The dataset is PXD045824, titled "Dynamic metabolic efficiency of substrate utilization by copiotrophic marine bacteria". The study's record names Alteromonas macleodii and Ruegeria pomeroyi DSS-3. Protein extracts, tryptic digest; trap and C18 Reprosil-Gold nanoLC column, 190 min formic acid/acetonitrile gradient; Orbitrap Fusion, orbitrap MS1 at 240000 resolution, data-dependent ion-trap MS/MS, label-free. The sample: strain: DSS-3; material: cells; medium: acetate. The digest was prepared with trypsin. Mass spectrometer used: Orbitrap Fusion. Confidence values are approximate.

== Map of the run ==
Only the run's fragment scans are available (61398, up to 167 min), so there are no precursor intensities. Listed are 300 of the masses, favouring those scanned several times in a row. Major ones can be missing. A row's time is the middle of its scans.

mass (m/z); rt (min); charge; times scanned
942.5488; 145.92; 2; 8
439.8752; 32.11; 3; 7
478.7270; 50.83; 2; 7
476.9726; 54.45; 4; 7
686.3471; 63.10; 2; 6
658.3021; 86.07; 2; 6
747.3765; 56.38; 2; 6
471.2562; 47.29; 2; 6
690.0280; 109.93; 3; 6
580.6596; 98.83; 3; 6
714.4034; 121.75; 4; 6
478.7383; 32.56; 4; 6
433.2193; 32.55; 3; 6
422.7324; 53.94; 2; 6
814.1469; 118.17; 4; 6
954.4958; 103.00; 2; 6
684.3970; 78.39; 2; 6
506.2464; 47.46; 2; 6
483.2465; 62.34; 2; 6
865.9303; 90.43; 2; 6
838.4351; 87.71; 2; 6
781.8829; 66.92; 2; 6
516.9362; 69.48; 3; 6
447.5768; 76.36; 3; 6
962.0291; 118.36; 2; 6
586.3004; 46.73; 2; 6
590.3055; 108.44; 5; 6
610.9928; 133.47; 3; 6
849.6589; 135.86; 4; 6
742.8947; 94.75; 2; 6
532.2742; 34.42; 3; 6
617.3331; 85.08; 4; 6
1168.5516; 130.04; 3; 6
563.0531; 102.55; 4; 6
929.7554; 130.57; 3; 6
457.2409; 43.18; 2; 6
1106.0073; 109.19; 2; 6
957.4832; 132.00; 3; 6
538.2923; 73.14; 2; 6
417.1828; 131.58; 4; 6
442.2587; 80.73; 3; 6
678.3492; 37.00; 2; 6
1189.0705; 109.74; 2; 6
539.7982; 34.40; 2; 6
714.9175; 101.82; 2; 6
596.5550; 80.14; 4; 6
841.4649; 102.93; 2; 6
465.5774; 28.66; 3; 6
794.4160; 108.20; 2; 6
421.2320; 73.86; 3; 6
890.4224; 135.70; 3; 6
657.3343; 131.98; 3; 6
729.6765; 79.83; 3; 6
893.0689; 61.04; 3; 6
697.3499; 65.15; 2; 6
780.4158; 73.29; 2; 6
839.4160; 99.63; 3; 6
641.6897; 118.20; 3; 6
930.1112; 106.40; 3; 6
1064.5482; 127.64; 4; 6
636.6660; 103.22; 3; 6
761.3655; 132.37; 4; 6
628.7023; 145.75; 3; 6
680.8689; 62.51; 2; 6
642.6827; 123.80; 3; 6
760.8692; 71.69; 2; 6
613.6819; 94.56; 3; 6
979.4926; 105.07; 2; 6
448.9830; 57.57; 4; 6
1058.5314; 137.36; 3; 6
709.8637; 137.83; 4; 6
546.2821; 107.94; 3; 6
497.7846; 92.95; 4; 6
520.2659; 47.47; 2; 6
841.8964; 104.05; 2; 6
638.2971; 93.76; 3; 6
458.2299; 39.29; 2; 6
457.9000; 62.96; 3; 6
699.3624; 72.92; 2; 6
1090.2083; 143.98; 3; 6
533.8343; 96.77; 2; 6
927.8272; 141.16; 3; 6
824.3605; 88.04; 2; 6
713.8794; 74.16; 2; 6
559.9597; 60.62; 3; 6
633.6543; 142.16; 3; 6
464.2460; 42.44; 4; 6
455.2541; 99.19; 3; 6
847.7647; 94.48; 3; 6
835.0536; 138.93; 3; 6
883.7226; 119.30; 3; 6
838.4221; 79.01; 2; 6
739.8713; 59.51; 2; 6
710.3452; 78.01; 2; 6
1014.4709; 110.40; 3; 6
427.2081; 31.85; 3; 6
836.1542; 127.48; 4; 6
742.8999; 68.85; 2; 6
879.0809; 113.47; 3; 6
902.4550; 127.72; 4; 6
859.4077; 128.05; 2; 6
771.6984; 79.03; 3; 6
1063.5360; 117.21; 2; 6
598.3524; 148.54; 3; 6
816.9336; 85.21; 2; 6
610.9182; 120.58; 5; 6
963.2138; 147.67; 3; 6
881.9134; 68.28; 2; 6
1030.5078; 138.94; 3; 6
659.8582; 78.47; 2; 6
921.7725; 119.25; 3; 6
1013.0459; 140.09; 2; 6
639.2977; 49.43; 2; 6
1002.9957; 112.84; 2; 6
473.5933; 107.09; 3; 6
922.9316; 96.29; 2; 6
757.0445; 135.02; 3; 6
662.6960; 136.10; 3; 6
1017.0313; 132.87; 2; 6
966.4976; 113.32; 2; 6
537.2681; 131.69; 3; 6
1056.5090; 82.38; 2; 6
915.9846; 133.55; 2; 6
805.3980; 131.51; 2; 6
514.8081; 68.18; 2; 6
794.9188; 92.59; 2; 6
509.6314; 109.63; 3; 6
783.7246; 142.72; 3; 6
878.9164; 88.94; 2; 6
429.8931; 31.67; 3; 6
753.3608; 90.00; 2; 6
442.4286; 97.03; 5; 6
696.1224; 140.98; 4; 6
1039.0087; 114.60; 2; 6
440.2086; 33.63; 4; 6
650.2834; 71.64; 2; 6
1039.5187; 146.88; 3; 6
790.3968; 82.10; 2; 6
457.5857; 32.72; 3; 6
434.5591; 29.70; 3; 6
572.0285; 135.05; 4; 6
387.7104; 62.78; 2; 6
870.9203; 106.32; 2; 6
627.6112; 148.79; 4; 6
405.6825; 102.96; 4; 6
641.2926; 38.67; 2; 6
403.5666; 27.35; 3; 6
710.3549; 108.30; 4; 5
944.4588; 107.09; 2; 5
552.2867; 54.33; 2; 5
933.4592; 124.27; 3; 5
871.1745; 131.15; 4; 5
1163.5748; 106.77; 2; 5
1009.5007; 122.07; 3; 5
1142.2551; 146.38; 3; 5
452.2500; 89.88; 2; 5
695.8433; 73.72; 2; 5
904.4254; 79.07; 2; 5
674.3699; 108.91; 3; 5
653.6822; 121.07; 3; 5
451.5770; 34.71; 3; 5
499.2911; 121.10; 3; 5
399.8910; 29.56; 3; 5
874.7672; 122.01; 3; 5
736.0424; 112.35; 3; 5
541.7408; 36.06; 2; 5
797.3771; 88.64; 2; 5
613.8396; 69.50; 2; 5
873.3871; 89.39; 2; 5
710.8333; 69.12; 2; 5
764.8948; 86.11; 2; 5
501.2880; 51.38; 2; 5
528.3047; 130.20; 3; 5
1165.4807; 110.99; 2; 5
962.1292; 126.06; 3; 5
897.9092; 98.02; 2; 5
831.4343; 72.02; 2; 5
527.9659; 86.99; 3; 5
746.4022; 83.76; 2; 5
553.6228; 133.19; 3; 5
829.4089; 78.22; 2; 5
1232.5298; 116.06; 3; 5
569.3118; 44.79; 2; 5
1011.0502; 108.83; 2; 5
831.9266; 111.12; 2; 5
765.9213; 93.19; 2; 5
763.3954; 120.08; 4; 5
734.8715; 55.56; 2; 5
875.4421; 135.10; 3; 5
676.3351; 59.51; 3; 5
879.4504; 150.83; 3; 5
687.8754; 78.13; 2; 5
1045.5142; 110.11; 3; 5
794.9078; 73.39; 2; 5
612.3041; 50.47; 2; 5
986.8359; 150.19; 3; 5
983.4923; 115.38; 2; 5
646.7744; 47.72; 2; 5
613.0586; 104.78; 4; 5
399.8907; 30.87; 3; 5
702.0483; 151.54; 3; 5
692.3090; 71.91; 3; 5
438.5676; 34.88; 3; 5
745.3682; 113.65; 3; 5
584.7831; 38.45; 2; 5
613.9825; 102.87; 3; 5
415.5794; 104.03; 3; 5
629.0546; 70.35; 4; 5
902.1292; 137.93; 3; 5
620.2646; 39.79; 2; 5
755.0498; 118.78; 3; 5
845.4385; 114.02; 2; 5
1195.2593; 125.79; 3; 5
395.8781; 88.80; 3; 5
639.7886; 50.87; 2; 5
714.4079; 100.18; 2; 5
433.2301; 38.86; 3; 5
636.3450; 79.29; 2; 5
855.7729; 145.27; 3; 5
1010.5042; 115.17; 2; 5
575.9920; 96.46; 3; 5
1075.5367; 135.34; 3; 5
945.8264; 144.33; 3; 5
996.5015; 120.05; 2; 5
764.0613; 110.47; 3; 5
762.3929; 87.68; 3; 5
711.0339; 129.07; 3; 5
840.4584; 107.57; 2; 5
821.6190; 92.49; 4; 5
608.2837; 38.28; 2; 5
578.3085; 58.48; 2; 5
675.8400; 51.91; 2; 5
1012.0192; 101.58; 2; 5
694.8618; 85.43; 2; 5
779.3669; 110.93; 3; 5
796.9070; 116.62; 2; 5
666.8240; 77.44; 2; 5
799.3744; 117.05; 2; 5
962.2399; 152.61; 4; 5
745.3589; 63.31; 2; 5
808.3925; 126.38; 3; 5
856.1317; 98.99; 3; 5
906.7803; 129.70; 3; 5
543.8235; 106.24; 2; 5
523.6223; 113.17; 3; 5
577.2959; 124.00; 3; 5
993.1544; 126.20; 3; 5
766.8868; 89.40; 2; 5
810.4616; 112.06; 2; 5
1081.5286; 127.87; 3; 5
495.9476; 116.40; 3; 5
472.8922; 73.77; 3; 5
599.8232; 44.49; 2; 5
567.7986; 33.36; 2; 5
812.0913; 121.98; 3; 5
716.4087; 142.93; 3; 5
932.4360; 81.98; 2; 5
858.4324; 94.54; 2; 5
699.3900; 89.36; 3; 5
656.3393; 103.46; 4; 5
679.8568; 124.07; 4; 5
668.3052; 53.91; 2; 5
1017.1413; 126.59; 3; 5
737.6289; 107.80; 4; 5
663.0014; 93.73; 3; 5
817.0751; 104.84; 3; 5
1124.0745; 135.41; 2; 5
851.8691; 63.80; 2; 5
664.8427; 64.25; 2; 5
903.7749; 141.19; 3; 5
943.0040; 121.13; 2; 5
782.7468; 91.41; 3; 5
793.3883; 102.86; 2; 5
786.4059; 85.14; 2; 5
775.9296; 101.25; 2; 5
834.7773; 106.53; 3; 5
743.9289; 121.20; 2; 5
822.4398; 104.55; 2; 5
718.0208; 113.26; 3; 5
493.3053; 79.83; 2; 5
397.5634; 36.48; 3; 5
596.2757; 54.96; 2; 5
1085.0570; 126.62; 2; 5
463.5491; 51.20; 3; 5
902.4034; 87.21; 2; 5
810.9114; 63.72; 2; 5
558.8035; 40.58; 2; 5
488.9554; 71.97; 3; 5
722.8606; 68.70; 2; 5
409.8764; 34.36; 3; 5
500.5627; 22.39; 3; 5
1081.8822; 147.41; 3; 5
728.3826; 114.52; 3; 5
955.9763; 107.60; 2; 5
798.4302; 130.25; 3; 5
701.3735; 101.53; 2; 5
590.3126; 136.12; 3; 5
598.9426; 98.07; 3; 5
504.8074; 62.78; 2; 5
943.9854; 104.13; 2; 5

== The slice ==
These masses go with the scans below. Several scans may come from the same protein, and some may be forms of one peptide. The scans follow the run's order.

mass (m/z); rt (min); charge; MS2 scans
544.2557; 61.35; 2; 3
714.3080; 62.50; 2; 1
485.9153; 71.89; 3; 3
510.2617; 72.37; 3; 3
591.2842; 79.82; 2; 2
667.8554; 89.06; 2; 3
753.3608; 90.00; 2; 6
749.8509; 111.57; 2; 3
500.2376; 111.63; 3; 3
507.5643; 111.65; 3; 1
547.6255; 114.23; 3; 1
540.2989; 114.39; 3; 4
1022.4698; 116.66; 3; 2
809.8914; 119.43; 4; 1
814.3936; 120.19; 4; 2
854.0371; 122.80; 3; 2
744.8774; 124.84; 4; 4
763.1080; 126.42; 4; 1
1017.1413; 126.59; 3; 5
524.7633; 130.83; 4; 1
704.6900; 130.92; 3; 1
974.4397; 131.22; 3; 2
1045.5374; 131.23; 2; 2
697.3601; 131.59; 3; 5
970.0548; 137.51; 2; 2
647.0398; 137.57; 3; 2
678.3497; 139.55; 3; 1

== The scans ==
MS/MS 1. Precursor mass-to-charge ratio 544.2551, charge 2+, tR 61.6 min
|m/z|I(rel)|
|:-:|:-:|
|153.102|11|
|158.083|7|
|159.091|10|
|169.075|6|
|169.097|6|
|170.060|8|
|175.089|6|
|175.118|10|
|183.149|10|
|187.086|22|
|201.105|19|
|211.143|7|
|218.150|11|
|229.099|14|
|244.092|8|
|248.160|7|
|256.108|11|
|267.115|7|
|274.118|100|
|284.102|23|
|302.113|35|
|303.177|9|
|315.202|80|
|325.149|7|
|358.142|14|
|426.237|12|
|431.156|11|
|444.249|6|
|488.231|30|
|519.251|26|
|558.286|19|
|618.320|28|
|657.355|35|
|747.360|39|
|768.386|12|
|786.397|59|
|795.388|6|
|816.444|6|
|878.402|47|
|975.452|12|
Proposed peptide: DWEVNEPAK
ID confidence: near certain
Protein: Catalase-peroxidase (katG, Q5LLG6)
Fragment assignments:
218.150,y2 +AK
315.202,y3 +P
444.249,y4 +E
558.286,y5 +N
657.355,y6 +V
786.397,y7 +E
302.113,b2 +DW
431.156,b3 +E
426.237,y4-H2O
768.386,y7-H2O
284.102,b2-H2O
274.118,a2
169.097,int(PA)
244.092,int(NE)
159.091,Imm-W

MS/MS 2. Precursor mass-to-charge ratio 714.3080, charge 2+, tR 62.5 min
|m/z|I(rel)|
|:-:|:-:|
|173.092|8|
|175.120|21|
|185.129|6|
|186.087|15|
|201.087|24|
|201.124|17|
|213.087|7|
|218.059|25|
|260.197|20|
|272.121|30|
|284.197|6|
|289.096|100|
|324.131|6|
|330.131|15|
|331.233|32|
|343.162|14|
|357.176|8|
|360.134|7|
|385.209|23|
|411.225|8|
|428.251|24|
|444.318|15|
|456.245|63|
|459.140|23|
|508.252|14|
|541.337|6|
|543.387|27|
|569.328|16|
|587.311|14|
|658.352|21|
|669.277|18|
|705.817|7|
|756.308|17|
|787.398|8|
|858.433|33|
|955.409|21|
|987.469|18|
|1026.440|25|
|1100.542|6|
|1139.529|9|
Proposed peptide: no confident match

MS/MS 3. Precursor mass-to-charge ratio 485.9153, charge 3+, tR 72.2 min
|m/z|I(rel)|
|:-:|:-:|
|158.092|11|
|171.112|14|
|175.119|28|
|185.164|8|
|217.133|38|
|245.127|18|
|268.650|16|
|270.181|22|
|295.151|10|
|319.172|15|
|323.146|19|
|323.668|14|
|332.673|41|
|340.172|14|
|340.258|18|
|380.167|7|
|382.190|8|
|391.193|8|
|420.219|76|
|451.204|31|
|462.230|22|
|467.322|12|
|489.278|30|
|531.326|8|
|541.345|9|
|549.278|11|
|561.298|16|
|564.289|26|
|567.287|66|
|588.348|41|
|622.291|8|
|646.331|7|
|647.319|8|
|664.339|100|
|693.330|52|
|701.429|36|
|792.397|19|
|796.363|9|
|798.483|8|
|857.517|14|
Proposed peptide: AGGHQIEVPFTSGR
ID confidence: near certain
Protein: Catalase-peroxidase (katG, Q5LLG6)
Fragment assignments:
175.119,y1 +R
319.172,y3 +SG
420.219,y4 +T
567.287,y5 +F
664.339,y6 +P
332.673,y6++
323.146,b4
451.204,b5 +Q
564.289,b6 +I
693.330,b7 +E
792.397,b8 +V
549.278,y5-H2O
646.331,y6-H2O
647.319,y6-NH3
323.668,y6-H2O++
158.092,a3
295.151,a4
217.133,int(PF-CO)
245.127,int(PF)
380.167,int(GGHQ)

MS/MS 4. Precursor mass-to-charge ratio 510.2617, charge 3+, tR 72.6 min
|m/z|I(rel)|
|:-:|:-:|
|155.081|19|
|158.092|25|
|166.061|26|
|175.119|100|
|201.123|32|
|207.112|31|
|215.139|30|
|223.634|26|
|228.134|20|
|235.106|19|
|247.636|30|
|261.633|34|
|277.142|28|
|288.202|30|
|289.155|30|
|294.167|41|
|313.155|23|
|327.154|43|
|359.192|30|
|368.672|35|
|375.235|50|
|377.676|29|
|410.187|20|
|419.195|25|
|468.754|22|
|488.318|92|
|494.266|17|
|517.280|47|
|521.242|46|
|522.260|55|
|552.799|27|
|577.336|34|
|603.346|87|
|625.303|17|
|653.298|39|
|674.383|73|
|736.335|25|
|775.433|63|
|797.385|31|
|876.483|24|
Proposed peptide: HRPMMTTADLSLR
ID confidence: near certain
Protein: Catalase-peroxidase (katG, Q5LLG6)
Fragment assignments:
175.119,y1 +R
288.202,y2 +L
375.235,y3 +S
488.318,y4 +L
603.346,y5 +D
674.383,y6 +A
775.433,y7 +T
876.483,y8 +T
294.167,b2 +HR
522.260,b4 +PM
261.633,b4++
653.298,b5 +M
327.154,b5++
377.676,b6++ +T
158.092,y1-NH3
277.142,b2-NH3
736.335,b6-H2O
368.672,b6-H2O++
419.195,b7-H2O++
494.266,a4
625.303,a5
201.123,int(LS)

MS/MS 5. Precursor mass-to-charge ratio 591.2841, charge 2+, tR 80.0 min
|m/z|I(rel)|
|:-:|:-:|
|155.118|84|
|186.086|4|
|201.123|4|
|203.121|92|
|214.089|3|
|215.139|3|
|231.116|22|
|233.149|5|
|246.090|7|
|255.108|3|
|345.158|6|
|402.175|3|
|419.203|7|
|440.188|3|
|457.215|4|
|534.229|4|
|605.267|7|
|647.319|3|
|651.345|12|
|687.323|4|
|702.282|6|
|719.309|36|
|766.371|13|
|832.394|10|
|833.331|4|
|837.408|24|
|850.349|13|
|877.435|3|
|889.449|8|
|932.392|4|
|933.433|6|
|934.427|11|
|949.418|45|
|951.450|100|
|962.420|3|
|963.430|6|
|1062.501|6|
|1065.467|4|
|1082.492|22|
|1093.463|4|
Proposed peptide: VMNADRFDLT
ID confidence: near certain
Protein: Catalase-peroxidase (katG, Q5LLG6)
Fragment assignments:
233.149,y2 +LT
651.345,y5 +RFD
766.371,y6 +D
837.408,y7 +A
419.203,y7++
951.450,y8 +N
1082.492,y9 +M
231.116,b2 +VM
345.158,b3 +N
687.323,b6 +ADR
949.418,b8 +FD
1062.501,b9 +L
215.139,y2-H2O
933.433,y8-H2O
934.427,y8-NH3
1065.467,y9-NH3
932.392,b8-NH3
203.121,a2
186.086,int(NA)
246.090,int(MN)
457.215,int(NADR)
534.229,int(DRFD)

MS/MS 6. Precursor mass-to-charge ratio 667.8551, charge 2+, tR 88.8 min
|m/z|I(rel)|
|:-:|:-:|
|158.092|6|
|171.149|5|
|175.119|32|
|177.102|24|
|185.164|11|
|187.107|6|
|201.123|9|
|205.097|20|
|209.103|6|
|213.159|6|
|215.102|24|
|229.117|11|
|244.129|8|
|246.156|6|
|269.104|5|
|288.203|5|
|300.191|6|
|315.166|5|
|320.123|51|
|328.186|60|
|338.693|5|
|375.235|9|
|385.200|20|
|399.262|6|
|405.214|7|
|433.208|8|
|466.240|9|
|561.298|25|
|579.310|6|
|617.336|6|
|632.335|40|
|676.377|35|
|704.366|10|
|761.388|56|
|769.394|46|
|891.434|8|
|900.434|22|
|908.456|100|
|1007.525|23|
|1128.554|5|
Proposed peptide: VDLVFGSNSQLR
ID confidence: near certain
Protein: Catalase-peroxidase (katG, Q5LLG6)
Fragment assignments:
175.119,y1 +R
288.203,y2 +L
617.336,y5 +NSQ
704.366,y6 +S
761.388,y7 +G
908.456,y8 +F
1007.525,y9 +V
215.102,b2 +VD
328.186,b3 +L
158.092,y1-NH3
891.434,y8-NH3
187.107,a2
300.191,a3
177.102,int(FG-CO)
185.164,int(LV-CO)
201.123,int(DL-CO)
205.097,int(FG)
213.159,int(LV)
229.117,int(DL)

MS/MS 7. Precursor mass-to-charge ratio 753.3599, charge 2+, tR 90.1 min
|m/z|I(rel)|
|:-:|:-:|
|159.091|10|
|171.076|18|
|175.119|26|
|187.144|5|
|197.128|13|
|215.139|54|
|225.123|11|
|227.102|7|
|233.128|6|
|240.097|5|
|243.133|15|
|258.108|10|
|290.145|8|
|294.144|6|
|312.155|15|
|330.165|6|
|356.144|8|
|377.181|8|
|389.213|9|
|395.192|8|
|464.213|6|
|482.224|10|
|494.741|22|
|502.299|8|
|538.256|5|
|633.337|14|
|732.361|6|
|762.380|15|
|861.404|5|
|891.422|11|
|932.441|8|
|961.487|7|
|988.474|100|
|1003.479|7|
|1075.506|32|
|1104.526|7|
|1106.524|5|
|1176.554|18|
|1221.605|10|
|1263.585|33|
Proposed peptide: ELSTSPEEMLVDR
ID confidence: near certain
Protein: Catalase-peroxidase (katG, Q5LLG6)
Fragment assignments:
175.119,y1 +R
290.145,y2 +D
389.213,y3 +V
502.299,y4 +L
633.337,y5 +M
762.380,y6 +E
891.422,y7 +E
988.474,y8 +P
494.741,y8++
1075.506,y9 +S
538.256,y9++
1176.554,y10 +T
1263.585,y11 +S
243.133,b2 +EL
330.165,b3 +S
225.123,b2-H2O
312.155,b3-H2O
215.139,a2
227.102,int(PE)
356.144,int(PEE)

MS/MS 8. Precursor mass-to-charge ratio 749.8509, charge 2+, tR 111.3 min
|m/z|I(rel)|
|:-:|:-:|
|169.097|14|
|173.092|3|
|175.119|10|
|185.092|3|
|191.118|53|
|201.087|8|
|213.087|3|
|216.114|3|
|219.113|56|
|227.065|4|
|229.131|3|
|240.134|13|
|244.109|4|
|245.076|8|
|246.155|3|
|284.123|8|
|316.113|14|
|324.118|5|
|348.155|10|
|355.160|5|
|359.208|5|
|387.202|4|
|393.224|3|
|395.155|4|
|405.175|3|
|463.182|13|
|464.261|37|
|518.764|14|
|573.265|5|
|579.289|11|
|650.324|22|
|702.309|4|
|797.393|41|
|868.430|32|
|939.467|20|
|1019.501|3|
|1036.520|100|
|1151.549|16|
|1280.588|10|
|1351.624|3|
Proposed peptide: FAEDPAAFADAFAR
ID confidence: near certain
Protein: Catalase-peroxidase (katG, Q5LLG6)
Fragment assignments:
175.119,y1 +R
246.155,y2 +A
393.224,y3 +F
464.261,y4 +A
579.289,y5 +D
650.324,y6 +A
797.393,y7 +F
868.430,y8 +A
939.467,y9 +A
1036.520,y10 +P
518.764,y10++
1151.549,y11 +D
1280.588,y12 +E
1351.624,y13 +A
219.113,b2 +FA
348.155,b3 +E
463.182,b4 +D
702.309,b7 +PAA
229.131,y2-NH3
1019.501,y10-NH3
191.118,a2
169.097,int(PA)
173.092,int(AE-CO)
185.092,int(DP-CO)
201.087,int(AE)
213.087,int(DP)
227.065,int(ED-H2O)
240.134,int(PAA)
245.076,int(ED)
284.123,int(DPA)
316.113,int(AED)
355.160,int(DPAA)
387.202,int(PAAF)
405.175,int(AFAD)
573.265,int(PAAFAD)

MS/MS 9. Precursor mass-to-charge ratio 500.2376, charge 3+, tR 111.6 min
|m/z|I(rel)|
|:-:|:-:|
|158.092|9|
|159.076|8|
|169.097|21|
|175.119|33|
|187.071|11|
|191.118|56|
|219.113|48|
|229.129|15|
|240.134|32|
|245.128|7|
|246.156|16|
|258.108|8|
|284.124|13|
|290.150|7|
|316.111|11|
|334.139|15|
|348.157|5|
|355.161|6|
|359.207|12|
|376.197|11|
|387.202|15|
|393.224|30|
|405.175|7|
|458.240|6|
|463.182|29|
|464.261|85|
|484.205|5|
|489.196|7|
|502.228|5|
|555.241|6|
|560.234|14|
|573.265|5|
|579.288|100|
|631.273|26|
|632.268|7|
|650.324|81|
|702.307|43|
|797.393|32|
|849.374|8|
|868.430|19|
The same neutral mass as scan 8, at another charge and at about the same time. The peaks in common include scan 8's y1, y2, y3, y4, y5, y6, y7 and y8.
Proposed peptide: FAEDPAAFADAFAR
ID confidence: near certain
Protein: Catalase-peroxidase (katG, Q5LLG6)
Fragment assignments:
175.119,y1 +R
246.156,y2 +A
393.224,y3 +F
464.261,y4 +A
579.288,y5 +D
290.150,y5++
650.324,y6 +A
797.393,y7 +F
868.430,y8 +A
219.113,b2 +FA
348.157,b3 +E
463.182,b4 +D
560.234,b5 +P
631.273,b6 +A
702.307,b7 +A
849.374,b8 +F
158.092,y1-NH3
229.129,y2-NH3
376.197,y3-NH3
191.118,a2
159.076,int(AD-CO)
169.097,int(PA)
187.071,int(AD)
240.134,int(PAA)
258.108,int(ADA)
284.124,int(DPA)
316.111,int(AED)
334.139,int(FAD)
355.161,int(DPAA)
387.202,int(PAAF)
405.175,int(AFAD)
458.240,int(PAAFA)
573.265,int(PAAFAD)

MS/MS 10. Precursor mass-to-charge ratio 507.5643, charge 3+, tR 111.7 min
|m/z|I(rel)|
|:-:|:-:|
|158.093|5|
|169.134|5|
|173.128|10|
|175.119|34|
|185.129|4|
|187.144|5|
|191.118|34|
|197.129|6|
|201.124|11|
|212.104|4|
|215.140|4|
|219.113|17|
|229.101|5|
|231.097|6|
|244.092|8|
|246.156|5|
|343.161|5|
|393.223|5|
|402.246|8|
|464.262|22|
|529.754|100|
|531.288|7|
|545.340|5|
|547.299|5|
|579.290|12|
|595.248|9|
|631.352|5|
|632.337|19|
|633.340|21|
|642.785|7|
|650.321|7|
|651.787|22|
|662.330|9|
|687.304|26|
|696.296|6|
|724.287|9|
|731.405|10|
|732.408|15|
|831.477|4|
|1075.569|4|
Against scan 9, the neutral mass is about 21.98 Da heavier. Recurring here: scan 9's b2, y1, y2, y3, y4, y5 and y6. Moved by the same mass: that scan's b7 to 724.287.
Proposed peptide: FAEDPAAFADAFAR with a sodium ion in place of a proton (+21.982 Da) (unlocalised)
ID confidence: very likely
Protein: Catalase-peroxidase (katG, Q5LLG6)
Fragment assignments:
175.119,y1 +R
246.156,y2 +A
393.223,y3 +F
464.262,y4 +A
579.290,y5 +D
650.321,y6 +A
651.787,y12++
687.304,y13++ +A
219.113,b2 +FA
724.287,b7
158.093,y1-NH3
642.785,y12-H2O++
191.118,a2
696.296,a7

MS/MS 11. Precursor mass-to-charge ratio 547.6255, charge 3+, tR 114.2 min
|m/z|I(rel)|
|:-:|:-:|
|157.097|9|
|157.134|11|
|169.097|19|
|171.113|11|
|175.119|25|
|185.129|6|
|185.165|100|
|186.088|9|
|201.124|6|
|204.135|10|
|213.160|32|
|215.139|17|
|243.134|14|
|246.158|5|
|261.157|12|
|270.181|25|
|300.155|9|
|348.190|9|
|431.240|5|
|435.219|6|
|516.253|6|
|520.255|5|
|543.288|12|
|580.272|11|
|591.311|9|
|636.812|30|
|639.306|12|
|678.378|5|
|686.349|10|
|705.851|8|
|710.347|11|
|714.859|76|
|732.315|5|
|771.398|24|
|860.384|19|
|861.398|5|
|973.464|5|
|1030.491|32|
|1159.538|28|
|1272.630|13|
Proposed peptide: unknown

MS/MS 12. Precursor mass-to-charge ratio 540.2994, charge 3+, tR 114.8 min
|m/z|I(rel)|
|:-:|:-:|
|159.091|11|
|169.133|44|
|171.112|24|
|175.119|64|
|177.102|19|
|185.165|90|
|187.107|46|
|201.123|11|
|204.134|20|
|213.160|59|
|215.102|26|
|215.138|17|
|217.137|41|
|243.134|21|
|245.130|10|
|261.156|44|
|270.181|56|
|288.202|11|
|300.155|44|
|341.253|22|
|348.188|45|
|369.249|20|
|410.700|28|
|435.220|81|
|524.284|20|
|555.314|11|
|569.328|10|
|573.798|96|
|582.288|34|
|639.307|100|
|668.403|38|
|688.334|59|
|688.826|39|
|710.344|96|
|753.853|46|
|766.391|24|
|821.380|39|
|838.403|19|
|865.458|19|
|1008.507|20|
Proposed peptide: VLGVLEGIQAGFSSGGK
ID confidence: near certain
Protein: Catalase-peroxidase (katG, Q5LLG6)
Fragment assignments:
204.134,y2 +GK
261.156,y3 +G
348.188,y4 +S
435.220,y5 +S
582.288,y6 +F
639.307,y7 +G
710.344,y8 +A
838.403,y9 +Q
1008.507,y11 +GI
213.160,b2 +VL
270.181,b3 +G
369.249,b4 +V
668.403,b7 +LEG
187.107,y2-NH3
821.380,y9-NH3
410.700,y9-H2O++
185.165,a2
341.253,a4
171.112,int(LG)
215.138,int(LE-CO)
243.134,int(LE)
300.155,int(LEG)

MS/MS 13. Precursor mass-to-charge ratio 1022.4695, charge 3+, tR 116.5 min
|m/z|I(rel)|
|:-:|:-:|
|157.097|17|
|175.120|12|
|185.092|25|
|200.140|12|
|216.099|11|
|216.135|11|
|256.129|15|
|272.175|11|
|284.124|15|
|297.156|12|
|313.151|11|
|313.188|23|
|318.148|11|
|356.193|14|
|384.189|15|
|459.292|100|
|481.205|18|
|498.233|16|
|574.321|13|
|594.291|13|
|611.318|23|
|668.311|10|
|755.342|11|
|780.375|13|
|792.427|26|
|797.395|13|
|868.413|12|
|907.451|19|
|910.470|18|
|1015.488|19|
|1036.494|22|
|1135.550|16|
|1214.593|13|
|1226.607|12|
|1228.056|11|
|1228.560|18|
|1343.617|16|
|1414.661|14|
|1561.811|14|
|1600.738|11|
Proposed peptide: SPAGANIWLATNVEDEDM[+15.9949]VEDAFDPSKK
ID confidence: near certain
Protein: Catalase-peroxidase (katG, Q5LLG6)
Fragment assignments:
459.292,y4
574.321,y5 +D
792.427,y7 +AF
907.451,y8 +D
1036.494,y9 +E
1228.056,y21++
185.092,b2 +SP
256.129,b3 +A
313.151,b4 +G
384.189,b5 +A
498.233,b6 +N
611.318,b7 +I
797.395,b8 +W
910.470,b9 +L
481.205,b6-NH3
594.291,b7-NH3
780.375,b8-NH3
157.097,a2
356.193,a5
216.099,int(TN)
216.135,int(SK)
297.156,int(PAGA)
313.188,int(PSK)
1228.560,y21++ isotope

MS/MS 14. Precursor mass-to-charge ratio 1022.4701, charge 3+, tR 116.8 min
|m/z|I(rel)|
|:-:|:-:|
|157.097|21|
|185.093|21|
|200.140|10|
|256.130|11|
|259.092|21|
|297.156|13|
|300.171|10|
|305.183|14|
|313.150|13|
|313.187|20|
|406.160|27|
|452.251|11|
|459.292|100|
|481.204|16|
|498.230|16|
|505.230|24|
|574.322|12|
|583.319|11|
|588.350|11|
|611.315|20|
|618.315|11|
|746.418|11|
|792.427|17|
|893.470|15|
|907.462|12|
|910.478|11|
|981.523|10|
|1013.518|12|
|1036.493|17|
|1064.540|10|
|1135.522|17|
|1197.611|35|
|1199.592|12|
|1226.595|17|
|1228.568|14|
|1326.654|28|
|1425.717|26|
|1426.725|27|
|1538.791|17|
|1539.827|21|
Same precursor as scan 13 and at about the same time. The peaks in common include that scan's b6, b7, b9, y4, y5, y7, y8 and y9.
Proposed peptide: SPAGANIWLATNVEDEDM[+15.9949]VEDAFDPSKK
ID confidence: very likely
Protein: Catalase-peroxidase (katG, Q5LLG6)
Fragment assignments:
459.292,y4
574.322,y5 +D
792.427,y7 +AF
907.462,y8 +D
1036.493,y9 +E
185.093,b2 +SP
256.130,b3 +A
313.150,b4 +G
498.230,b6 +AN
611.315,b7 +I
910.478,b9 +WL
981.523,b10 +A
481.204,b6-NH3
1064.540,b11-H2O
157.097,a2
583.319,a7
297.156,int(PAGA)
300.171,int(IW)
313.187,int(PSK)

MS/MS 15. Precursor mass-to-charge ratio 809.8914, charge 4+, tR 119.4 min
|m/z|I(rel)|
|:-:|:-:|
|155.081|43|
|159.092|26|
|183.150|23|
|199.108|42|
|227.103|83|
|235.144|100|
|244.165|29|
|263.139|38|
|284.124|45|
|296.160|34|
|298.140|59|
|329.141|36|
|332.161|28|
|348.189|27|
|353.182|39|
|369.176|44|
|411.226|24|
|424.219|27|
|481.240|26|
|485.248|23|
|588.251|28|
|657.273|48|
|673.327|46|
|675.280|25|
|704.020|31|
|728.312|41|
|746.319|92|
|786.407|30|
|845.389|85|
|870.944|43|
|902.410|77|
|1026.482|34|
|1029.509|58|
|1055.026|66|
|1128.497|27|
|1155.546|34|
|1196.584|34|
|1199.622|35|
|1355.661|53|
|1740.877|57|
Proposed peptide: AHGN[-17.0265]GPASAVGPEPEAAPIEAMGLGWLSTHGSGK
ID confidence: long shot
Protein: Catalase-peroxidase (katG, Q5LLG6), if the peptide is right
Fragment assignments:
348.189,y4
485.248,y5 +H
673.327,y7 +ST
786.407,y8 +L
1029.509,y10 +GW
1199.622,y12 +GL
1740.877,y17
870.944,y17++
1055.026,y21++
1196.584,y24++ +GPE
588.251,b7
675.280,b8 +S
746.319,b9 +A
845.389,b10 +V
902.410,b11 +G
1128.497,b13 +PE
657.273,b8-H2O
329.141,b8-H2O++
728.312,b9-H2O
155.081,int(GP)
199.108,int(PE-CO)
227.103,int(PE)
284.124,int(GPE)
298.140,int(PEA)
369.176,int(PEAA)
411.226,int(APIE)
159.092,Imm-W

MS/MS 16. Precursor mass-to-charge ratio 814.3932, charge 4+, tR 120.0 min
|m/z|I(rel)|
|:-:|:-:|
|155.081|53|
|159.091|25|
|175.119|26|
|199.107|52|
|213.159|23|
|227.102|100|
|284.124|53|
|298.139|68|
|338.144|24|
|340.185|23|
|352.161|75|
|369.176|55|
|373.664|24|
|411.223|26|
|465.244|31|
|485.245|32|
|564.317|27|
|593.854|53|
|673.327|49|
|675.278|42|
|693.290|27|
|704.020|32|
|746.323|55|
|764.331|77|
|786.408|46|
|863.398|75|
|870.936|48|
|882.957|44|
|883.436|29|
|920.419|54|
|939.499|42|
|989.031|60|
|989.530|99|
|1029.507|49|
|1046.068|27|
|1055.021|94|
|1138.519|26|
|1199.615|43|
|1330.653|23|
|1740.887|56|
Proposed peptide: AHGN[+0.9840]GPASAVGPEPEAAPIEAMGLGWLSTHGSGK
ID confidence: likely
Protein: Catalase-peroxidase (katG, Q5LLG6), if the peptide is right
Fragment assignments:
485.245,y5
673.327,y7 +ST
786.408,y8 +L
1029.507,y10 +GW
1199.615,y12 +GL
1330.653,y13 +M
870.936,y17++
1055.021,y21++
693.290,b8
764.331,b9 +A
863.398,b10 +V
920.419,b11 +G
675.278,b8-H2O
338.144,b8-H2O++
746.323,b9-H2O
373.664,b9-H2O++
155.081,int(GP)
199.107,int(PE-CO)
227.102,int(PE)
284.124,int(GPE)
298.139,int(PEA)
340.185,int(PIE)
369.176,int(PEAA)
411.223,int(APIE)
159.091,Imm-W

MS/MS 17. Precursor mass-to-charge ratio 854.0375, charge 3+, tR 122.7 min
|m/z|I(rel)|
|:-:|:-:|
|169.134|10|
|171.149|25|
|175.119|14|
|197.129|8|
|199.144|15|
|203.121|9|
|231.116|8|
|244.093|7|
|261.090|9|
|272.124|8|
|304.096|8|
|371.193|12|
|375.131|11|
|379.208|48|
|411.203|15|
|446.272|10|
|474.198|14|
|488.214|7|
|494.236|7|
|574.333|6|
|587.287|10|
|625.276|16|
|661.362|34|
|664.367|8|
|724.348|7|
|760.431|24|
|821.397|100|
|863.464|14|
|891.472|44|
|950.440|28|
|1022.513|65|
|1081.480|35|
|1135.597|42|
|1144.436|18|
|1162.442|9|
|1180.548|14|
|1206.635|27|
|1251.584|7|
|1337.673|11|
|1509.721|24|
Proposed peptide: GDASAEQTDAESFAVMEPVMDGFR
ID confidence: near certain
Protein: Catalase-peroxidase (katG, Q5LLG6)
Fragment assignments:
175.119,y1 +R
379.208,y3 +GF
494.236,y4 +D
625.276,y5 +M
724.348,y6 +V
821.397,y7 +P
411.203,y7++
950.440,y8 +E
1081.480,y9 +M
1180.548,y10 +V
1251.584,y11 +A
244.093,b3 +GDA
1162.442,b12
1144.436,b12-H2O
169.134,int(PV-CO)
197.129,int(PV)
203.121,int(VM-CO)
231.116,int(VM)
261.090,int(ME)
304.096,int(MDG)
Likely also present: VVGDMALMMVSQGLTR [z=2] - b2 199.144, b4 371.193, y4 446.272, y5 574.333, y6 661.362, y7 760.431, y8 891.472, y9 1022.513, y10 1135.597, y11 1206.635, y12 1337.673, y14 1509.721

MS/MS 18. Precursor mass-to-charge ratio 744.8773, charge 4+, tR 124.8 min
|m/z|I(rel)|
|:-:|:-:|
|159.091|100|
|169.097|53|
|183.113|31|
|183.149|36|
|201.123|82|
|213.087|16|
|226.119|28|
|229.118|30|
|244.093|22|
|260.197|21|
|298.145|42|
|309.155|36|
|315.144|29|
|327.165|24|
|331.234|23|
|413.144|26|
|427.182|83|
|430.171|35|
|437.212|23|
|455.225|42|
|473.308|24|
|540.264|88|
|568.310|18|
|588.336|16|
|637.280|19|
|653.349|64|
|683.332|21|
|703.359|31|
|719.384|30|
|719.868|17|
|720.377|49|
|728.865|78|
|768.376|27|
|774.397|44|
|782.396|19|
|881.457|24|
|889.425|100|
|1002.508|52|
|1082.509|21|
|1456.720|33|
Proposed peptide: EVPAEELIWQDPIPAGTQIDADDAAALK
ID confidence: very likely
Protein: Catalase-peroxidase (katG, Q5LLG6)
Fragment assignments:
260.197,y2 +LK
331.234,y3 +A
473.308,y5 +AA
588.336,y6 +D
703.359,y7 +D
774.397,y8 +A
889.425,y9 +D
1002.508,y10 +I
1456.720,y15
728.865,y15++
229.118,b2 +EV
768.376,b7
881.457,b8 +I
719.868,y15-H2O++
637.280,b6-H2O
201.123,a2
169.097,int(PA)
213.087,int(DP)
226.119,int(PAG)
244.093,int(QD)
315.144,int(WQ)
327.165,int(PAGT)
427.182,int(PAEE)
430.171,int(WQD)
455.225,int(PAGTQ)
540.264,int(PAEEL)
568.310,int(PAGTQI)
653.349,int(PAEELI)
159.091,Imm-W

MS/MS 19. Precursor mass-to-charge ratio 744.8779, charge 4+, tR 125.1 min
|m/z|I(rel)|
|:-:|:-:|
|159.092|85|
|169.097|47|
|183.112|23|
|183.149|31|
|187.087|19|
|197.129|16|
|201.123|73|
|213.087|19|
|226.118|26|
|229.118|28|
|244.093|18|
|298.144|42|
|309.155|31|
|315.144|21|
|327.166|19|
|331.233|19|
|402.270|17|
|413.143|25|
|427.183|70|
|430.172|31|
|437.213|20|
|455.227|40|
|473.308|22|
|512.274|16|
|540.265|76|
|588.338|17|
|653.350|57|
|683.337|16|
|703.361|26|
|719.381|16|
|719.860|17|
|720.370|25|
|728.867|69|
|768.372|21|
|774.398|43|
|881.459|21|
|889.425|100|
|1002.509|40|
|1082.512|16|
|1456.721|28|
Same precursor as scan 18 and at about the same time. Recurring here: that scan's y5, y6, y7, y8, y9, y10, y15 and y15++.
Proposed peptide: EVPAEELIWQDPIPAGTQIDADDAAALK
ID confidence: very likely
Protein: Catalase-peroxidase (katG, Q5LLG6)
Fragment assignments:
331.233,y3 +ALK
402.270,y4 +A
473.308,y5 +A
588.338,y6 +D
703.361,y7 +D
774.398,y8 +A
889.425,y9 +D
1002.509,y10 +I
1456.721,y15
728.867,y15++
229.118,b2 +EV
768.372,b7
881.459,b8 +I
719.860,y15-H2O++
201.123,a2
169.097,int(PA)
197.129,int(VP)
213.087,int(DP)
226.118,int(PAG)
244.093,int(QD)
315.144,int(WQ)
327.166,int(PAGT)
427.183,int(PAEE)
430.172,int(WQD)
455.227,int(PAGTQ)
540.265,int(PAEEL)
653.350,int(PAEELI)
159.092,Imm-W

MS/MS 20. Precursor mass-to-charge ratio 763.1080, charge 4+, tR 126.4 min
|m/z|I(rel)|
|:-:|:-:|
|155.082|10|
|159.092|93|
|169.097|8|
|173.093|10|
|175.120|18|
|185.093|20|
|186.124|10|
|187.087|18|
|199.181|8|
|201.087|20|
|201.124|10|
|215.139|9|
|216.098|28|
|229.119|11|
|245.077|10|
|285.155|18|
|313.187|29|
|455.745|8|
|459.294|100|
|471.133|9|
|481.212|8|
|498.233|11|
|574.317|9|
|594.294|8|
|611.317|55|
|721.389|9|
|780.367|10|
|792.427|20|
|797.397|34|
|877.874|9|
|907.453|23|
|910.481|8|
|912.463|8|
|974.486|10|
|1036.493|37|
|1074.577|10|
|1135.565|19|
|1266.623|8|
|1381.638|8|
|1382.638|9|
Against scan 13, this peptide measures about 15.98 Da lighter. Shared peaks include that scan's b7, b8, b9, y4, y5, y7, y8 and y9.
Proposed peptide: SPAGANIWLATNVEDEDMVEDAFDPSKK
ID confidence: near certain
Protein: Catalase-peroxidase (katG, Q5LLG6)
Fragment assignments:
459.294,y4
574.317,y5 +D
721.389,y6 +F
792.427,y7 +A
907.453,y8 +D
1036.493,y9 +E
1135.565,y10 +V
1381.638,y12 +DM
877.874,y15++ +EDE
185.093,b2 +SP
498.233,b6
611.317,b7 +I
797.397,b8 +W
910.481,b9 +L
594.294,b7-NH3
780.367,b8-NH3
155.082,int(AT-H2O)
169.097,int(PA)
173.093,int(AT)
201.124,int(VE-CO)
216.098,int(TN)
229.119,int(VE)
245.077,int(ED)
313.187,int(PSK)
159.092,Imm-W
1382.638,y12 isotope

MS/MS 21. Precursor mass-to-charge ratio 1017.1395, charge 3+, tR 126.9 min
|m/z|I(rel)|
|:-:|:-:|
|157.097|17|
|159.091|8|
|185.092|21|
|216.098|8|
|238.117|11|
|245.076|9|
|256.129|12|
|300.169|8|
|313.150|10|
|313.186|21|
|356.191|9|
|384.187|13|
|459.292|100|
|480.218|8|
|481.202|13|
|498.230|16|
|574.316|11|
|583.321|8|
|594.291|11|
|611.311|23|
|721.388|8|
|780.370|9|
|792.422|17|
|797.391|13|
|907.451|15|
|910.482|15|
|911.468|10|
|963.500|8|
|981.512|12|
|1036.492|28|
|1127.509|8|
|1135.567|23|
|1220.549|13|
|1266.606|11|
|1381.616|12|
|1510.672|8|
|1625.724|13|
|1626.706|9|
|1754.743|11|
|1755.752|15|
The same neutral mass as scan 20, in a different charge state and at about the same time. Shared peaks include scan 20's y4, y5, y6, y7, y8, y9, y10 and y12.
Proposed peptide: SPAGANIWLATNVEDEDMVEDAFDPSKK
ID confidence: near certain
Protein: Catalase-peroxidase (katG, Q5LLG6)
Fragment assignments:
459.292,y4
574.316,y5 +D
721.388,y6 +F
792.422,y7 +A
907.451,y8 +D
1036.492,y9 +E
1135.567,y10 +V
1266.606,y11 +M
1381.616,y12 +D
1510.672,y13 +E
1754.743,y15 +ED
185.092,b2 +SP
256.129,b3 +A
313.150,b4 +G
384.187,b5 +A
498.230,b6 +N
611.311,b7 +I
797.391,b8 +W
910.482,b9 +L
981.512,b10 +A
238.117,b3-H2O
480.218,b6-H2O
481.202,b6-NH3
594.291,b7-NH3
780.370,b8-NH3
963.500,b10-H2O
157.097,a2
356.191,a5
583.321,a7
216.098,int(TN)
245.076,int(ED)
300.169,int(IW)
313.186,int(PSK)
159.091,Imm-W
1755.752,y15 isotope

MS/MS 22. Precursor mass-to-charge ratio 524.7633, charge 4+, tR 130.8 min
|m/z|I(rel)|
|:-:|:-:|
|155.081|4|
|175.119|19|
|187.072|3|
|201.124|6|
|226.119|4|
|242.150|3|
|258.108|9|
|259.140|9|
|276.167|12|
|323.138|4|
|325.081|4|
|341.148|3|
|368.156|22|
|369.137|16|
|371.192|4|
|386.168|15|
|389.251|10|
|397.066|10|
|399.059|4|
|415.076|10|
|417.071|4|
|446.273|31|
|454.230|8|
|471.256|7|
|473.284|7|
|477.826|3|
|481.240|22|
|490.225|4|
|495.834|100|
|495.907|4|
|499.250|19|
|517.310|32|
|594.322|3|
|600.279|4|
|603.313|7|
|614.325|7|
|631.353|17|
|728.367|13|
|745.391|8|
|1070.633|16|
Proposed peptide: none found

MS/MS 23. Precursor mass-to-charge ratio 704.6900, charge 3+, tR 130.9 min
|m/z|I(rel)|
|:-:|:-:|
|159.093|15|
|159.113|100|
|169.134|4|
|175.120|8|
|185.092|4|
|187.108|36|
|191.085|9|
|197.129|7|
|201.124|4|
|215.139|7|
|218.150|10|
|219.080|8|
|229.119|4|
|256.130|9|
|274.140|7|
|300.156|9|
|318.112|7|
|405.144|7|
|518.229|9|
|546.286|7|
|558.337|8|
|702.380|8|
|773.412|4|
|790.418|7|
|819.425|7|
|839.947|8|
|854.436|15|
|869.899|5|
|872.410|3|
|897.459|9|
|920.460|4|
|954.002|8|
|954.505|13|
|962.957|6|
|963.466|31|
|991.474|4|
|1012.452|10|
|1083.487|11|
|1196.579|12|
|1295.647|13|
Proposed peptide: none found

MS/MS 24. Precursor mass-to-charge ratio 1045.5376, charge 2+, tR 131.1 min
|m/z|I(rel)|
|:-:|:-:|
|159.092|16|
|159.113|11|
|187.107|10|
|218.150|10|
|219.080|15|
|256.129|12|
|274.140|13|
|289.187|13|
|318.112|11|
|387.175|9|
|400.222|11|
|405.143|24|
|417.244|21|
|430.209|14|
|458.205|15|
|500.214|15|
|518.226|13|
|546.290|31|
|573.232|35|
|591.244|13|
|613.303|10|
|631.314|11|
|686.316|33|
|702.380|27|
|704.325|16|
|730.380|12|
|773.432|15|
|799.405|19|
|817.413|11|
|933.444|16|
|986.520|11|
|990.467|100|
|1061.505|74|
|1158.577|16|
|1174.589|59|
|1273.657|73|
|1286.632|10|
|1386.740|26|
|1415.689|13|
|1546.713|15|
Proposed peptide: SVSMADLIVLAGC[+57.0215]AGVEQAAK
ID confidence: near certain
Protein: Catalase-peroxidase (katG, Q5LLG6)
Fragment assignments:
218.150,y2 +AK
289.187,y3 +A
417.244,y4 +Q
546.290,y5 +E
702.380,y7 +GV
933.444,y9 +C[+57.0215]A
990.467,y10 +G
1061.505,y11 +A
1174.589,y12 +L
1273.657,y13 +V
1386.740,y14 +I
187.107,b2 +SV
274.140,b3 +S
591.244,b6 +MAD
704.325,b7 +L
817.413,b8 +I
400.222,y4-NH3
256.129,b3-H2O
458.205,b5-H2O
573.232,b6-H2O
686.316,b7-H2O
799.405,b8-H2O
159.113,a2
219.080,int(SM)
318.112,int(MAD)
405.143,int(SMAD)

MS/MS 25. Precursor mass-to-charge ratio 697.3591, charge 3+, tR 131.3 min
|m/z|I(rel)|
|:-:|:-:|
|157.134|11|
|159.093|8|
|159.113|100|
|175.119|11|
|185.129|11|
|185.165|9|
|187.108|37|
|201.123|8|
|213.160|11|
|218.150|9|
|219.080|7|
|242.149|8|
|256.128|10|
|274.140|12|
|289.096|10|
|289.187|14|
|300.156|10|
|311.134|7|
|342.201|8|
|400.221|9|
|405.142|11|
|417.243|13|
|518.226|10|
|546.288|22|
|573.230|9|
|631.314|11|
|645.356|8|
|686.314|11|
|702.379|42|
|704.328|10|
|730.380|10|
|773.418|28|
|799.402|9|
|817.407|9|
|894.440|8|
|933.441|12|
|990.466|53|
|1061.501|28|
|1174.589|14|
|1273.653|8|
The same neutral mass as scan 24, at another charge and at about the same time. Recurring here: that scan's y4, y5, y7, y9, y10, y11, y12 and y13.
Proposed peptide: SVSMADLIVLAGC[+57.0215]AGVEQAAK
ID confidence: near certain
Protein: Catalase-peroxidase (katG, Q5LLG6)
Fragment assignments:
218.150,y2 +AK
289.187,y3 +A
417.243,y4 +Q
546.288,y5 +E
645.356,y6 +V
702.379,y7 +G
773.418,y8 +A
933.441,y9 +C[+57.0215]
990.466,y10 +G
1061.501,y11 +A
1174.589,y12 +L
1273.653,y13 +V
187.108,b2 +SV
274.140,b3 +S
704.328,b7
817.407,b8 +I
201.123,y2-NH3
400.221,y4-NH3
256.128,b3-H2O
573.230,b6-H2O
686.314,b7-H2O
799.402,b8-H2O
159.113,a2
157.134,int(LA-CO)
185.129,int(LA)
185.165,int(IV-CO)
213.160,int(IV)
219.080,int(SM)
242.149,int(LAG)
289.096,int(AGC[+57.0215])
300.156,int(ADL)
342.201,int(DLI)
405.142,int(SMAD)

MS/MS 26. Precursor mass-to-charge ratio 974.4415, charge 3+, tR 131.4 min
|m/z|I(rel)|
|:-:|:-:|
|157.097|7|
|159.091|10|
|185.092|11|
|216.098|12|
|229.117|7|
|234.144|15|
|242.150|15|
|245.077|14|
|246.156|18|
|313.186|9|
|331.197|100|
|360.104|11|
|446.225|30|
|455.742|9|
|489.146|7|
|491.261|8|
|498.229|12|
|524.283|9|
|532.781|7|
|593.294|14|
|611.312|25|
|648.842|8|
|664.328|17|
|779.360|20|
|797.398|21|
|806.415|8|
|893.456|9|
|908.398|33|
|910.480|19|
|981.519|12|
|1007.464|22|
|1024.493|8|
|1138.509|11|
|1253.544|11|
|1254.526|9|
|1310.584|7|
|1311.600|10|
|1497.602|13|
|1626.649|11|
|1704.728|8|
Against scan 21, the neutral mass is about 128.09 Da lighter. Recurring here: scan 21's b2, b6, b7, b8, b9 and b10. Shifted by that mass: that scan's y4 to 331.197 (y3 here), y5 to 446.225 (y4 here), y6 to 593.294 (y5 here), y7 to 664.328 (y6 here), y8 to 779.360 (y7 here).
Proposed peptide: SPAGANIWLATNVEDEDMVEDAFDPSK
ID confidence: near certain
Protein: Catalase-peroxidase (katG, Q5LLG6)
Fragment assignments:
234.144,y2 +SK
331.197,y3 +P
446.225,y4 +D
593.294,y5 +F
664.328,y6 +A
779.360,y7 +D
908.398,y8 +E
1007.464,y9 +V
1138.509,y10 +M
1253.544,y11 +D
1497.602,y13 +DE
1626.649,y14 +E
185.092,b2 +SP
498.229,b6
611.312,b7 +I
797.398,b8 +W
910.480,b9 +L
981.519,b10 +A
313.186,y3-H2O
893.456,b9-NH3
157.097,a2
216.098,int(TN)
229.117,int(VE)
245.077,int(ED)
360.104,int(DED)
489.146,int(EDED)
524.283,int(PAGANI)
159.091,Imm-W

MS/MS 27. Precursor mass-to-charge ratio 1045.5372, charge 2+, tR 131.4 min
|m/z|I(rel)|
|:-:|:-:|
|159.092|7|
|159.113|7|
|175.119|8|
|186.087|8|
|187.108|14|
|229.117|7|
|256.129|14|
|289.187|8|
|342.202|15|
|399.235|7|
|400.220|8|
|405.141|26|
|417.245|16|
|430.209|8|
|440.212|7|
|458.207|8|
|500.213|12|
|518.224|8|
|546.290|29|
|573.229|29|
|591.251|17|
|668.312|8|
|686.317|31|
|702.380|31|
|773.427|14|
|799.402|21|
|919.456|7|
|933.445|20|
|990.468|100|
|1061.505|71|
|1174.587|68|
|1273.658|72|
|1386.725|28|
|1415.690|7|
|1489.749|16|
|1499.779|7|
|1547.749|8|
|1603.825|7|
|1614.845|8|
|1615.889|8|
The same precursor as scan 24 and at about the same time. The peaks in common include that scan's y4, y5, y7, y9, y10, y11, y12 and y13.
Proposed peptide: SVSMADLIVLAGC[+57.0215]AGVEQAAK
ID confidence: near certain
Protein: Catalase-peroxidase (katG, Q5LLG6)
Fragment assignments:
289.187,y3 +AAK
417.245,y4 +Q
546.290,y5 +E
702.380,y7 +GV
933.445,y9 +C[+57.0215]A
990.468,y10 +G
1061.505,y11 +A
1174.587,y12 +L
1273.658,y13 +V
1614.845,y16 +DLI
187.108,b2 +SV
591.251,b6
399.235,y4-H2O
400.220,y4-NH3
256.129,b3-H2O
458.207,b5-H2O
573.229,b6-H2O
686.317,b7-H2O
799.402,b8-H2O
159.113,a2
229.117,int(DL)
342.202,int(DLI)
405.141,int(SMAD)

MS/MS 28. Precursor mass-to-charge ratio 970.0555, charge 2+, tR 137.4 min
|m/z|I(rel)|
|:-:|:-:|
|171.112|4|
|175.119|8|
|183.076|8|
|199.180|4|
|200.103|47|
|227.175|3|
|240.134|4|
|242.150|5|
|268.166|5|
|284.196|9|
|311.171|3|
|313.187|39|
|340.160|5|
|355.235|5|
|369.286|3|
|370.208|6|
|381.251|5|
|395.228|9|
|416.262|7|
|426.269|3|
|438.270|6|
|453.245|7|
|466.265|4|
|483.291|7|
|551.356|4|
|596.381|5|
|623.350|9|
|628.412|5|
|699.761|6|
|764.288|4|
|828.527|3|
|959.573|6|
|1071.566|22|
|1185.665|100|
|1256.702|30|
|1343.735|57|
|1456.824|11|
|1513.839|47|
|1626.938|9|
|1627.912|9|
Proposed peptide: AQLLGLSAPEMTVLVAGLR
ID confidence: near certain
Protein: Catalase-peroxidase (katG, Q5LLG6)
Fragment assignments:
175.119,y1 +R
416.262,y4 +AGL
628.412,y6 +LV
828.527,y8 +TV
959.573,y9 +M
1185.665,y11 +PE
1256.702,y12 +A
1343.735,y13 +S
1456.824,y14 +L
1513.839,y15 +G
1626.938,y16 +L
200.103,b2 +AQ
313.187,b3 +L
426.269,b4 +L
483.291,b5 +G
596.381,b6 +L
183.076,b2-NH3
466.265,b5-NH3
171.112,int(LG)
199.180,int(LL-CO)
227.175,int(LL)
242.150,int(QL)
284.196,int(LLG)
355.235,int(QLL)

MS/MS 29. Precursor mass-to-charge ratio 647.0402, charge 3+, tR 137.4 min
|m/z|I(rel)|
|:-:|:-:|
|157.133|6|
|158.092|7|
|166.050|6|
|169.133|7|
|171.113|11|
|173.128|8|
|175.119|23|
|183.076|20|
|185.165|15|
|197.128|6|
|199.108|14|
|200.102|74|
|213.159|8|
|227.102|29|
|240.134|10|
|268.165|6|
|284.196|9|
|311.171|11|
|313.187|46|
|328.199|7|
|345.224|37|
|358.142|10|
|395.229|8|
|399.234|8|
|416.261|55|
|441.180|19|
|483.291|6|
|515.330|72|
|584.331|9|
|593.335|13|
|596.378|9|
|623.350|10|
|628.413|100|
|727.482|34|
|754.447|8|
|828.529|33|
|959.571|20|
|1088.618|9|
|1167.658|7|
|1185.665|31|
The same neutral mass as scan 28, in a different charge state and at about the same time. The peaks in common include scan 28's b5, b6, y1, y4, y6, y8, y9 and y11.
Proposed peptide: AQLLGLSAPEMTVLVAGLR
ID confidence: near certain
Protein: Catalase-peroxidase (katG, Q5LLG6)
Fragment assignments:
175.119,y1 +R
345.224,y3 +GL
416.261,y4 +A
515.330,y5 +V
628.413,y6 +L
727.482,y7 +V
828.529,y8 +T
959.571,y9 +M
1088.618,y10 +E
1185.665,y11 +P
593.335,y11++
200.102,b2 +AQ
313.187,b3 +L
483.291,b5 +LG
596.378,b6 +L
754.447,b8 +SA
158.092,y1-NH3
328.199,y3-NH3
399.234,y4-NH3
1167.658,y11-H2O
584.331,y11-H2O++
183.076,b2-NH3
171.113,int(LG)
185.165,int(VL-CO)
199.108,int(PE-CO)
213.159,int(VL)
227.102,int(PE)
284.196,int(LLG)
358.142,int(PEM)

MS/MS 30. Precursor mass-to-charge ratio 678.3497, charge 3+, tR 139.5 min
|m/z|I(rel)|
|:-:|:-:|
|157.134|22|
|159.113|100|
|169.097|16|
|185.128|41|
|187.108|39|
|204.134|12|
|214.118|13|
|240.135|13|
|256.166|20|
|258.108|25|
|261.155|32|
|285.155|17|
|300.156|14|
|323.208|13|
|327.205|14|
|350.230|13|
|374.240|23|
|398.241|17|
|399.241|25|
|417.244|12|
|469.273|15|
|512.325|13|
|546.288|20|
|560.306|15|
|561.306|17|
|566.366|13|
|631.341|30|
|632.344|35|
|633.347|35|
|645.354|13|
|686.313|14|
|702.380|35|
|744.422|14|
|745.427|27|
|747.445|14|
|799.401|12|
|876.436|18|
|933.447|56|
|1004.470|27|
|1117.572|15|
Relative to scan 25, this peptide measures about 57.03 Da lighter. The peaks in common include scan 25's b2, y4, y5, y6 and y7. Moved by the same mass: that scan's y10 to 933.447, y11 to 1004.470, y12 to 1117.572.
Proposed peptide: SVSMADLIVLAGCAGVEQAAK
ID confidence: very likely
Protein: Catalase-peroxidase (katG, Q5LLG6)
Fragment assignments:
417.244,y4
546.288,y5 +E
645.354,y6 +V
702.380,y7 +G
876.436,y9 +CA
933.447,y10 +G
1004.470,y11 +A
1117.572,y12 +L
187.108,b2 +SV
169.097,b2-H2O
686.313,b7-H2O
799.401,b8-H2O
159.113,a2
157.134,int(LA-CO)
185.128,int(LA)
258.108,int(EQ)
300.156,int(ADL)

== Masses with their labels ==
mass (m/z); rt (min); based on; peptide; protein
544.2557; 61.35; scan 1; DWEVNEPAK; katG
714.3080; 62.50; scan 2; unknown; -
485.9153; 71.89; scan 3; AGGHQIEVPFTSGR; katG
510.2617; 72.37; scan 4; HRPMMTTADLSLR; katG
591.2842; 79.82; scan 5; VMNADRFDLT; katG
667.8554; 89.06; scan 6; VDLVFGSNSQLR; katG
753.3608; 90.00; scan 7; ELSTSPEEMLVDR; katG
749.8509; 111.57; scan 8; FAEDPAAFADAFAR; katG
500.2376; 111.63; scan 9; FAEDPAAFADAFAR; katG
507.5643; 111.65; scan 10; FAEDPAAFADAFAR with a sodium ion in place of a proton (+21.982 Da); the site is not settled; katG
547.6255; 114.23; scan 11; unknown; -
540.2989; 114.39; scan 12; VLGVLEGIQAGFSSGGK; katG
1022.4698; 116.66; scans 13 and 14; SPAGANIWLATNVEDEDM[+15.9949]VEDAFDPSKK; katG
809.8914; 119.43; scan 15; AHGN[-17.0265]GPASAVGPEPEAAPIEAMGLGWLSTHGSGK (only a guess); katG, if the peptide is right
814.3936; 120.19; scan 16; AHGN[+0.9840]GPASAVGPEPEAAPIEAMGLGWLSTHGSGK (uncertain); katG, if the peptide is right
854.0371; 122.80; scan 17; GDASAEQTDAESFAVMEPVMDGFR; katG
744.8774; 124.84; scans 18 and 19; EVPAEELIWQDPIPAGTQIDADDAAALK; katG
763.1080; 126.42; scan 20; SPAGANIWLATNVEDEDMVEDAFDPSKK; katG
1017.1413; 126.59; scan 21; SPAGANIWLATNVEDEDMVEDAFDPSKK; katG
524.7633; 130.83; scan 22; unknown; -
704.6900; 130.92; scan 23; unknown; -
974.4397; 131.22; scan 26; SPAGANIWLATNVEDEDMVEDAFDPSK; katG
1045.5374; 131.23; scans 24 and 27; SVSMADLIVLAGC[+57.0215]AGVEQAAK; katG
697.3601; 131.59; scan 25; SVSMADLIVLAGC[+57.0215]AGVEQAAK; katG
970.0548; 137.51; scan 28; AQLLGLSAPEMTVLVAGLR; katG
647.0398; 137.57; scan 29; AQLLGLSAPEMTVLVAGLR; katG
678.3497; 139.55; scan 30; SVSMADLIVLAGCAGVEQAAK; katG

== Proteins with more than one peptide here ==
- Scans 1, 3, 4, 5, 6, 7, 8, 9, 10, 12, 13, 14, 17, 18, 19, 20, 21, 24, 25, 26, 27, 28, 29 and 30: 14 peptides of Catalase-peroxidase (katG, Q5LLG6). These scans cover residues 343-383, 395-408, 428-455, 500-508, 512-587, 593-624, 685-696 and 722-731 of its 731 residues. Scans 15 and 16 may belong here too.